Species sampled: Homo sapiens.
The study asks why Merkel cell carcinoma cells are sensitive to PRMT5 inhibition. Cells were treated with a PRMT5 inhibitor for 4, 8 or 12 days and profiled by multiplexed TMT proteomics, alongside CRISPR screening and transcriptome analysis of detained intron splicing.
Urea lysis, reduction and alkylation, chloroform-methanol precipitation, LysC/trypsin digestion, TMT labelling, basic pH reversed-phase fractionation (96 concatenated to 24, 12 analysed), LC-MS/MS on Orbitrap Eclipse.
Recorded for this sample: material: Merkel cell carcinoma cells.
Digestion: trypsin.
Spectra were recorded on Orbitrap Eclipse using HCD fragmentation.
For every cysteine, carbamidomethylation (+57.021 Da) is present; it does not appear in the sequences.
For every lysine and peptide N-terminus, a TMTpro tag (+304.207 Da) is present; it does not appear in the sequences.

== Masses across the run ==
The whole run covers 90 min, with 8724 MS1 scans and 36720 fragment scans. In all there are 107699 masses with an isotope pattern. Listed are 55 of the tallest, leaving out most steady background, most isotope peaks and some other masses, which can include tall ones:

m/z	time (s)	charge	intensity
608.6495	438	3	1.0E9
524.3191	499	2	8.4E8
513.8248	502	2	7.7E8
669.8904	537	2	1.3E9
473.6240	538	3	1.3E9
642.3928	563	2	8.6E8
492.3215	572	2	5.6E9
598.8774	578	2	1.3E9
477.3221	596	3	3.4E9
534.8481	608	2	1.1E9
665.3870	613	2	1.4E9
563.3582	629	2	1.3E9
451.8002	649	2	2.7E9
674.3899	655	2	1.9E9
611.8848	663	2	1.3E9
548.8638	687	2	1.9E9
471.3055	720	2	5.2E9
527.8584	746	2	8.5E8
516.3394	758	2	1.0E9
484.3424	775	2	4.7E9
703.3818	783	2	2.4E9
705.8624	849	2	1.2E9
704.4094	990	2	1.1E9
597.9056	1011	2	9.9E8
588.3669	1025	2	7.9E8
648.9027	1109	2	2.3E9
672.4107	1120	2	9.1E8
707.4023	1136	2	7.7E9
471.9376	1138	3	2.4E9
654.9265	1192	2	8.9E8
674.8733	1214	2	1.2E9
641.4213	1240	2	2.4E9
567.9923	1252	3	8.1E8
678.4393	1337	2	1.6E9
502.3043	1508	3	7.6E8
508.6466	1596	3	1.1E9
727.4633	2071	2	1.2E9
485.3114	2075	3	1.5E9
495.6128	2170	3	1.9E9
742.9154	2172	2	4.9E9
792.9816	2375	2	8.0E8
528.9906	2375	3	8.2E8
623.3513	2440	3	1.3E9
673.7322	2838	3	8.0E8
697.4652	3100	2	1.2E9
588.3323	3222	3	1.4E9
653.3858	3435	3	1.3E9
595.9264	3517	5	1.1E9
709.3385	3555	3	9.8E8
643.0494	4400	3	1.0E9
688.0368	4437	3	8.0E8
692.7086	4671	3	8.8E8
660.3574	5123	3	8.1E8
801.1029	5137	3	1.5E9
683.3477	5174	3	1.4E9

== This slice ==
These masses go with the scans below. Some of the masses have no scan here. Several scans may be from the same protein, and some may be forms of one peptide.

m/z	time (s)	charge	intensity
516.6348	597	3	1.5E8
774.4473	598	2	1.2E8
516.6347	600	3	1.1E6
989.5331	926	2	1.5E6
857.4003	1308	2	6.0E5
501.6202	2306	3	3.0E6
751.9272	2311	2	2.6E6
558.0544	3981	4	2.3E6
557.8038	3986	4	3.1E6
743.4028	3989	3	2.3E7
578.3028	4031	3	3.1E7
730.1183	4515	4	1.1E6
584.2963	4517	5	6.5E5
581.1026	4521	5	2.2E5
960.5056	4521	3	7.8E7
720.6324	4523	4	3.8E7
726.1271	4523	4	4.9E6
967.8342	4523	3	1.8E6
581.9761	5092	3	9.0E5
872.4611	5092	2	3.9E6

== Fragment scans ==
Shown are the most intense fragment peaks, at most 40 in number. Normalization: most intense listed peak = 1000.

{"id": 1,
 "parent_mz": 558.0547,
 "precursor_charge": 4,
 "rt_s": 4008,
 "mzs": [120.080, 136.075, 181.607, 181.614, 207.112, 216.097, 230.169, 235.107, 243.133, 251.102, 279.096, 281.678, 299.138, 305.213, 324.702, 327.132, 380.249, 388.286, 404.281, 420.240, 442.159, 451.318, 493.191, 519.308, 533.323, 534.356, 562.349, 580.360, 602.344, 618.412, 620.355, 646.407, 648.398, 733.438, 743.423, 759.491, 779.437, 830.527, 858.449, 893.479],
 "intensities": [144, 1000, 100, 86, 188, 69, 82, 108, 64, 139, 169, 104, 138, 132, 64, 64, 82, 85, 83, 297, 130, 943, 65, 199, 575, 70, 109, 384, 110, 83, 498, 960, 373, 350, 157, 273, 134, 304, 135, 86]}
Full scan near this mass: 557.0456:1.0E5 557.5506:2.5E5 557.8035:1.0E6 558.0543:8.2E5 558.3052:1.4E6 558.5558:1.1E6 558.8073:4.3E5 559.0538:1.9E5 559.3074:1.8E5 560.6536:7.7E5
Assignments:
451.32 y1 +K
580.36 y2 +E
743.42 y3 +Y
858.45 y4 +D
420.24 b1 +D
533.32 b2 +L
646.41 b3 +L
759.49 b4 +I
830.53 b5 +A
562.35 y2-18
281.68 y2-18(2+)
618.41 a3
207.11 int. AY-28
235.11 int. AY
251.10 int. YD-28
279.10 int. YD
299.14 int. YY-28
327.13 int. YY
442.16 int. YYD
493.19 int. YDVD
136.08 Imm-Y
305.21 intact tag
Suggested sequence: DLLIAYYDVDYEK with an M+1 precursor (0.99)

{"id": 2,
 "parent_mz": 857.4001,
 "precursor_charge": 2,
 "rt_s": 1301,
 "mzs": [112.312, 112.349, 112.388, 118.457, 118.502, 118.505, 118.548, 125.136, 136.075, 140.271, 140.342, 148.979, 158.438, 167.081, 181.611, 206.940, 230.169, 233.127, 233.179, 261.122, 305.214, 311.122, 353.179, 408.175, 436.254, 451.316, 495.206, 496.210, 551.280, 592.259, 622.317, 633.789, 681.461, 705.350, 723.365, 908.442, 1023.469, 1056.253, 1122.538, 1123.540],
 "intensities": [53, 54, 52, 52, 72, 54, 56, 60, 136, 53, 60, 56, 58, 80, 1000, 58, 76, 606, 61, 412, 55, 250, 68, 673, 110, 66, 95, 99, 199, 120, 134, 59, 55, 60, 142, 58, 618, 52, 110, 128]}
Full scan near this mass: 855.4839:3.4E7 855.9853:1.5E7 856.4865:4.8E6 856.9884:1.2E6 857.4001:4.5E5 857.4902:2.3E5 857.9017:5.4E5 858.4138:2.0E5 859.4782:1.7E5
Assignments:
311.12 y2 +YE
408.18 y3 +P
495.21 y4 +S
592.26 y5 +P
436.25 b1 +M
551.28 b2 +D
622.32 b3 +A
723.37 b4 +T
908.44 b6 +AN
1023.47 b7 +D
1122.54 b8 +V
705.35 b4-18
233.13 int. PY-28
261.12 int. PY
136.08 Imm-Y
305.21 intact tag
1123.54 b8 isotope
Suggested sequence: MDATANDVPSPYE (0.99)

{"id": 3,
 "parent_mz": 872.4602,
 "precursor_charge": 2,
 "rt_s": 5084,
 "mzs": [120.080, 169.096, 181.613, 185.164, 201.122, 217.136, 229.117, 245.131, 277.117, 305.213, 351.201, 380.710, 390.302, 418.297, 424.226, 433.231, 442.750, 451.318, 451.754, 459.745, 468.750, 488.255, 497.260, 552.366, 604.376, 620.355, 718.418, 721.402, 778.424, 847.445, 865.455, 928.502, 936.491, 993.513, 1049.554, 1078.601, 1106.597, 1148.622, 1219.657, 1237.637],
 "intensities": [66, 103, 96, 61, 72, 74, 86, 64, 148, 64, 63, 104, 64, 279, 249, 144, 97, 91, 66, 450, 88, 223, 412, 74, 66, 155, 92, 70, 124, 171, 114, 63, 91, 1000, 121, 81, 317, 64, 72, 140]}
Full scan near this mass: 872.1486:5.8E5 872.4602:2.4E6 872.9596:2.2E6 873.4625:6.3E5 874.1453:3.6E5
Assignments:
418.30 b1 +I
620.36 b3 +SD
721.40 b4 +T
778.42 b5 +G
865.46 b6 +S
936.49 b7 +A
993.51 b8 +G
1106.60 b9 +L
1237.64 b10 +M
277.12 y2-18
847.45 b6-18
390.30 a1
1078.60 a9
201.12 int. VE-28
217.14 int. LM-28
229.12 int. VE
245.13 int. LM
120.08 Imm-F
305.21 intact tag
Suggested sequence: ISDTGSAGLMLVEF (0.99)

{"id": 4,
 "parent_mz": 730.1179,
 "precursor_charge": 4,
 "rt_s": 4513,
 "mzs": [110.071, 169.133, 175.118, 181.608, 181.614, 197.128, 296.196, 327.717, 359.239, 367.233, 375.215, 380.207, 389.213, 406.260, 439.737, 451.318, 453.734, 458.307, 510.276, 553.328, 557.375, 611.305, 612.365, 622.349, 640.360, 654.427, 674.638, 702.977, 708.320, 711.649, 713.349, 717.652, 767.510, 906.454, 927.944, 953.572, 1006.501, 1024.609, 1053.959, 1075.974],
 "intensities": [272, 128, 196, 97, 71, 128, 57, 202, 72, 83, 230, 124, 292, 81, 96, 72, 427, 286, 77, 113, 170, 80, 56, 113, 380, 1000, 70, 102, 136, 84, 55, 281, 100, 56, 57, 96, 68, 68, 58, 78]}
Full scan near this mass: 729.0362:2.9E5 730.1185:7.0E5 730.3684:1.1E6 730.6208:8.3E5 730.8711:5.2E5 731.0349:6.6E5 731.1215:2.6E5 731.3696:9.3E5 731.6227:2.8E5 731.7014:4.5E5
Assignments:
175.12 y1 +R
359.24 y3 +AI
458.31 y4 +V
557.38 y5 +V
654.43 y6 +P
327.72 y6(2+)
767.51 y7 +I
953.57 y9 +GE
1024.61 y10 +A
1006.50 y19(2+)
406.26 b1 +T
553.33 b2 +F
640.36 b3 +S
389.21 b4(2+) +H
906.45 b5 +E
453.73 b5(2+)
510.28 b6(2+) +L
611.31 b8(2+) +SD
713.35 b10(2+) +FG
1075.97 b17(2+)
622.35 b3-18
380.21 b4-18(2+)
612.37 a3
169.13 int. PV-28
197.13 int. PV
296.20 int. PVV
367.23 int. PVVA
110.07 Imm-H
Suggested sequence: TFSHELSDFGLESTAGEIPVVAIR and a calcium ion in place of two protons (+37.947 Da), position not fixed by the fragments (0.90)

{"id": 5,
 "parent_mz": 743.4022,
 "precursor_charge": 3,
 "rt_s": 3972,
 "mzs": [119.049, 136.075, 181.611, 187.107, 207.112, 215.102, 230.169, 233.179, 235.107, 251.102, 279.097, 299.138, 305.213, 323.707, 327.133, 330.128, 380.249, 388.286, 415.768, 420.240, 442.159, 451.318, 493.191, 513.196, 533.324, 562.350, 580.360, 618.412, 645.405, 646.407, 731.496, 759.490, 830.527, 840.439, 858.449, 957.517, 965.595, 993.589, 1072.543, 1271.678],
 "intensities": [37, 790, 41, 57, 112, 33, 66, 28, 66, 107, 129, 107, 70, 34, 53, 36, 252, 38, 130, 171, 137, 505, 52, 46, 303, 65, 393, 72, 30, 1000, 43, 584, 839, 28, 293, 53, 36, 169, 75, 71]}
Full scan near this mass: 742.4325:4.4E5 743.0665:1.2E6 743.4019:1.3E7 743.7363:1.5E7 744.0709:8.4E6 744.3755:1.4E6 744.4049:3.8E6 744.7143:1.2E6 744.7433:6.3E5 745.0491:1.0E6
Assignments:
451.32 y1 +K
580.36 y2 +E
858.45 y4 +DY
957.52 y5 +V
1072.54 y6 +D
420.24 b1 +D
533.32 b2 +L
646.41 b3 +L
759.49 b4 +I
830.53 b5 +A
993.59 b6 +Y
1271.68 b8 +YD
562.35 y2-18
840.44 y4-18
618.41 a3
731.50 a4
965.60 a6
187.11 int. DV-28
207.11 int. AY-28
215.10 int. DV
235.11 int. AY
251.10 int. YD-28
279.10 int. YD
299.14 int. YY-28
327.13 int. YY
330.13 int. DVD
442.16 int. YYD
493.19 int. YDVD
513.20 int. AYYD
136.08 Imm-Y
305.21 intact tag
Suggested sequence: DLLIAYYDVDYEK (0.99)

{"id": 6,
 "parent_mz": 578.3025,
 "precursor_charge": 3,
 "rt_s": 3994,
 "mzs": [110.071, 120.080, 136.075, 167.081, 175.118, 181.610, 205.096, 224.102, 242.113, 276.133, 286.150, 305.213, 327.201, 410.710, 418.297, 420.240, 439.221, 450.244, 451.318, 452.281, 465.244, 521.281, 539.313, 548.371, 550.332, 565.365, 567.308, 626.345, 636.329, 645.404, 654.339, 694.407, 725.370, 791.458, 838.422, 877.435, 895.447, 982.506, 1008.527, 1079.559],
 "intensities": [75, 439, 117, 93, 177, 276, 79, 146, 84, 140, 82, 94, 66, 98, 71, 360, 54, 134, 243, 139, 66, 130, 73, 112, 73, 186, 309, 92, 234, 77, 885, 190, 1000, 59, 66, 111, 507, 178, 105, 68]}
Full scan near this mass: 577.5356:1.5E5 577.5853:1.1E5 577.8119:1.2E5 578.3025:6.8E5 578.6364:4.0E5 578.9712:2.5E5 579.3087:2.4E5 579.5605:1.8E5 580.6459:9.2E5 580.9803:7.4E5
Assignments:
175.12 y1 +R
450.24 y3 +FQ
521.28 y4 +A
725.37 y6 +FG
982.51 y9 +SGI
1079.56 y10 +P
420.24 b1 +D
567.31 b2 +F
654.34 b3 +S
838.42 b5 +PS
895.45 b6 +G
1008.53 b7 +I
286.15 y2-17
636.33 b3-18
877.44 b6-18
539.31 a2
626.35 a3
205.10 int. FG
224.10 int. PSG-18
242.11 int. PSG
276.13 int. FQ
120.08 Imm-F
305.21 intact tag
Suggested sequence: DFSPSGIFGAFQR (0.99)

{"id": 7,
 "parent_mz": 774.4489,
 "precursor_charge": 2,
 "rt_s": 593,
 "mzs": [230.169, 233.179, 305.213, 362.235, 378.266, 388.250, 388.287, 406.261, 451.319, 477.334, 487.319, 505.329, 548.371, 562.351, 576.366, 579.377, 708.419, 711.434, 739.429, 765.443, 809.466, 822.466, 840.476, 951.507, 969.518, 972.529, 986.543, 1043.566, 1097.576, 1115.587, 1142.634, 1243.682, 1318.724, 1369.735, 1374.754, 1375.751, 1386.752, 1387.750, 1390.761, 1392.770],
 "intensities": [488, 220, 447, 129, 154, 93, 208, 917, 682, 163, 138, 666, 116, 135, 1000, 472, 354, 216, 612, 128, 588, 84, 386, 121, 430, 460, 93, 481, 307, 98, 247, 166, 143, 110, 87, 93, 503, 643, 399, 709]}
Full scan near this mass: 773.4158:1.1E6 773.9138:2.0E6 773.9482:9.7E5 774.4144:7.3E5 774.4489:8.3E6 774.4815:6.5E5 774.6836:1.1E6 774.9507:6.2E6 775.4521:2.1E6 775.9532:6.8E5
Assignments:
451.32 y1 +K
579.38 y2 +Q
708.42 y3 +E
809.47 y4 +T
972.53 y5 +Y
1043.57 y6 +A
1142.63 y7 +V
406.26 b1 +T
505.33 b2 +V
576.37 b3 +A
739.43 b4 +Y
840.48 b5 +T
969.52 b6 +E
1097.58 b7 +Q
562.35 y2-17
487.32 b2-18
822.47 b5-18
951.51 b6-18
378.27 a1
477.33 a2
548.37 a3
711.43 a4
765.44 prec-18(2+)
305.21 intact tag
Suggested sequence: TVAYTEQK (0.99)

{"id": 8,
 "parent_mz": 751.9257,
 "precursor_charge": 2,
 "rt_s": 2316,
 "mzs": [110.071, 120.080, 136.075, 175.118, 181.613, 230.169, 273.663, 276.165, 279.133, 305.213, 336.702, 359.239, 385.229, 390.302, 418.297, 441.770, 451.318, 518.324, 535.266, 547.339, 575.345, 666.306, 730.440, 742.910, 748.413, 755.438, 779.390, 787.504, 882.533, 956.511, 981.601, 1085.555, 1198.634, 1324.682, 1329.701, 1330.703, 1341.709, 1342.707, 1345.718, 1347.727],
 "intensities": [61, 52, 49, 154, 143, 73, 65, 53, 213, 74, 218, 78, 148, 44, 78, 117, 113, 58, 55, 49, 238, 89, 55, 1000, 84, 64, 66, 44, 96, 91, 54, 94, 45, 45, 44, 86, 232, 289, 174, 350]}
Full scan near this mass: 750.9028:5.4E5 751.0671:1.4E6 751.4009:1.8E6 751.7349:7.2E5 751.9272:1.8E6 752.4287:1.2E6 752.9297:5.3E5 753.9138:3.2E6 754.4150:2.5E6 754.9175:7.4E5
Assignments:
175.12 y1 +R
359.24 y3 +AL
755.44 y7
956.51 y9 +NS
1085.56 y10 +E
418.30 b1 +L
547.34 b2 +E
748.41 b4 +NS
390.30 a1
305.21 intact tag
Suggested sequence: LENSPLGEALR (0.99)

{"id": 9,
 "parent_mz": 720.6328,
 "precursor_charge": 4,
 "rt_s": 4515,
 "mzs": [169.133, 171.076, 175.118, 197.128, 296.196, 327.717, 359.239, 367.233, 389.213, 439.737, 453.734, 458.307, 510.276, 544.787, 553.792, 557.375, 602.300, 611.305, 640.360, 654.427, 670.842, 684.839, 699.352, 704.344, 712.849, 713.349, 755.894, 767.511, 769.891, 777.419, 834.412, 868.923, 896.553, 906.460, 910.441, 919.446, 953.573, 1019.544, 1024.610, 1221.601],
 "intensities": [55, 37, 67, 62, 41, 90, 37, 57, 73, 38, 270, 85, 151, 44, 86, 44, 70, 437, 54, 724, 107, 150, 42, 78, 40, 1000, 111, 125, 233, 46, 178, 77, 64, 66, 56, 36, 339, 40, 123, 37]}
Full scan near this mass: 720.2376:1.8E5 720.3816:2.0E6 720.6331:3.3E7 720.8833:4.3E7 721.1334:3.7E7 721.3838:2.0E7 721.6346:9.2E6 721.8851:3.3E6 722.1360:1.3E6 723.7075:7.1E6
Against scan 4, the neutral mass is about 37.94 Da lighter. Recurring here: scan 4's y3, y4, y5, y6, y6(2+), y7, y9 and y10.
Assignments:
175.12 y1 +R
359.24 y3 +AI
458.31 y4 +V
557.38 y5 +V
654.43 y6 +P
327.72 y6(2+)
767.51 y7 +I
896.55 y8 +E
953.57 y9 +G
1024.61 y10 +A
640.36 b3 +TFS
777.42 b4 +H
389.21 b4(2+)
906.46 b5 +E
453.73 b5(2+)
1019.54 b6 +L
510.28 b6(2+)
553.79 b7(2+) +S
1221.60 b8 +D
611.31 b8(2+)
684.84 b9(2+) +F
713.35 b10(2+) +G
769.89 b11(2+) +L
834.41 b12(2+) +E
544.79 b7-18(2+)
602.30 b8-18(2+)
704.34 b10-18(2+)
868.92 b13-18(2+)
919.45 b14-18(2+)
169.13 int. PV-28
197.13 int. PV
296.20 int. PVV
367.23 int. PVVA
Suggested sequence: TFSHELSDFGLESTAGEIPVVAIR (0.99)

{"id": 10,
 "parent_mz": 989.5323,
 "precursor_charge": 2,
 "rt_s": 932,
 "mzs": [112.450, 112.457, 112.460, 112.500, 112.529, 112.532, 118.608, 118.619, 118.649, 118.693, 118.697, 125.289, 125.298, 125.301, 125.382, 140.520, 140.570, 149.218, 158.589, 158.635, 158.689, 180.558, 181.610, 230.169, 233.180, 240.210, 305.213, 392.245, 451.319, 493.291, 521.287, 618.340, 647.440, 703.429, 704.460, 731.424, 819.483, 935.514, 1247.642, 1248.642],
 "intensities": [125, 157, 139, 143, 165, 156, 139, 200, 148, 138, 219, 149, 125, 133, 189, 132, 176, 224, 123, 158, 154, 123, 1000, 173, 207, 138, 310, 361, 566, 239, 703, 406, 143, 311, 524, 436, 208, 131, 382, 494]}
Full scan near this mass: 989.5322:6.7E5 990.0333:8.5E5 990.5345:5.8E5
Assignments:
451.32 y1 +K
647.44 y3 +PV
704.46 y4 +G
819.48 y5 +D
1247.64 y9
392.25 b1 +S
521.29 b2 +E
618.34 b3 +P
731.42 b4 +I
493.29 a2
703.43 a4
305.21 intact tag
1248.64 y9 isotope
Suggested sequence: SEPIPESN(deam)DGPVK (0.95)

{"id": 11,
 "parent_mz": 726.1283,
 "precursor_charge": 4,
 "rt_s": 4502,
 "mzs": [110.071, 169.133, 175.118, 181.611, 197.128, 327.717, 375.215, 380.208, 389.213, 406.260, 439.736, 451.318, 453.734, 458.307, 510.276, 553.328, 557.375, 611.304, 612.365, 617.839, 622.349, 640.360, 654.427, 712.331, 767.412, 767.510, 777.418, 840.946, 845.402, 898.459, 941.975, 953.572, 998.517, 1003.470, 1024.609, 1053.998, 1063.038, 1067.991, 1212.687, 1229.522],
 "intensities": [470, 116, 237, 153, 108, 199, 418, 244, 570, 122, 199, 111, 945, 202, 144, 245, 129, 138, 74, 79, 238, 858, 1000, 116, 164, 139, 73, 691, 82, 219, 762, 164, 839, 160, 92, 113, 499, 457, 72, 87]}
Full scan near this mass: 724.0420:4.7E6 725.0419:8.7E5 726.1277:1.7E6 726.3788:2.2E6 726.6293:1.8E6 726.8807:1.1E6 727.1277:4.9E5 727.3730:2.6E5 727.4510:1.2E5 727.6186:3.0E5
Relative to scan 9, this peptide measures about 21.98 Da heavier. The peaks in common include scan 9's y1, y4, y5, y6, y6(2+), y7, y9 and y10. Moved by the same mass, divided by the ion's charge: that scan's b12(2+) to 845.40.
Assignments:
175.12 y1 +R
458.31 y4 +VAI
557.38 y5 +V
654.43 y6 +P
327.72 y6(2+)
767.51 y7 +I
953.57 y9 +GE
1024.61 y10 +A
1212.69 y12 +ST
767.41 y15(2+) +GLE(na)
840.95 y16(2+) +F
898.46 y17(2+) +D
941.98 y18(2+) +S
998.52 y19(2+) +L
1063.04 y20(2+) +E
406.26 b1 +T
553.33 b2 +F
640.36 b3 +S
777.42 b4 +H
389.21 b4(2+)
453.73 b5(2+) +E
510.28 b6(2+) +L
611.30 b8(2+) +SD
845.40 b12(2+)
1003.47 b16(2+)
1067.99 b17(2+) +E
622.35 b3-18
380.21 b4-18(2+)
612.37 a3
169.13 int. PV-28
197.13 int. PV
110.07 Imm-H
Suggested sequence: TFSHELSDFGLESTAGEIPVVAIR and a sodium ion in place of a proton (+21.982 Da), position not fixed by the fragments (0.90)

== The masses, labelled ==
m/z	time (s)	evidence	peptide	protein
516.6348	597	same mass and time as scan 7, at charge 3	TVAYTEQK	PDIA3
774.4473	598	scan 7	TVAYTEQK	PDIA3
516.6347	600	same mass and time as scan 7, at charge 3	TVAYTEQK	PDIA3
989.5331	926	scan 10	SEPIPESN(deam)DGPVK	PDIA3
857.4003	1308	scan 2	MDATANDVPSPYE	PDIA3
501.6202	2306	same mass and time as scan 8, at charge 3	LENSPLGEALR	OCIAD1
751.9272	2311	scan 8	LENSPLGEALR	OCIAD1
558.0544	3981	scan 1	DLLIAYYDVDYEK with an M+1 precursor	PDIA3
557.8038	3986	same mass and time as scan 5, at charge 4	DLLIAYYDVDYEK	PDIA3
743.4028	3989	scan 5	DLLIAYYDVDYEK	PDIA3
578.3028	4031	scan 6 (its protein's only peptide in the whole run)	DFSPSGIFGAFQR	ATP5MF (rests on one peptide)
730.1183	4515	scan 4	TFSHELSDFGLESTAGEIPVVAIR plus a calcium ion in place of two protons (+37.947 Da), site not determined	PDIA3
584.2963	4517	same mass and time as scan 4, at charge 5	TFSHELSDFGLESTAGEIPVVAIR, carrying a calcium ion in place of two protons (+37.947 Da) at an undetermined site	PDIA3
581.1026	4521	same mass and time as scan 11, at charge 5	TFSHELSDFGLESTAGEIPVVAIR with a sodium ion in place of a proton (+21.982 Da); the site is not settled	PDIA3
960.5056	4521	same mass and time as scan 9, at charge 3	TFSHELSDFGLESTAGEIPVVAIR	PDIA3
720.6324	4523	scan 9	TFSHELSDFGLESTAGEIPVVAIR	PDIA3
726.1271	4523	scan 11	TFSHELSDFGLESTAGEIPVVAIR plus a sodium ion in place of a proton (+21.982 Da), site not determined	PDIA3
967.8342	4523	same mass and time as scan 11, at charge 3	TFSHELSDFGLESTAGEIPVVAIR, carrying a sodium ion in place of a proton (+21.982 Da) at an undetermined site	PDIA3
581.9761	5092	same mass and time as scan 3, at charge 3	ISDTGSAGLMLVEF	PDIA3
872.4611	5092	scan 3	ISDTGSAGLMLVEF	PDIA3

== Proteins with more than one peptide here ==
- Scans 1, 2, 3, 4, 5, 7, 9, 10 and 11: 6 peptides of Protein disulfide-isomerase A3 (PDIA3, P30101). These scans cover residues 39-52, 219-226, 259-271, 306-329, 367-379 and 434-446 of its 505 residues.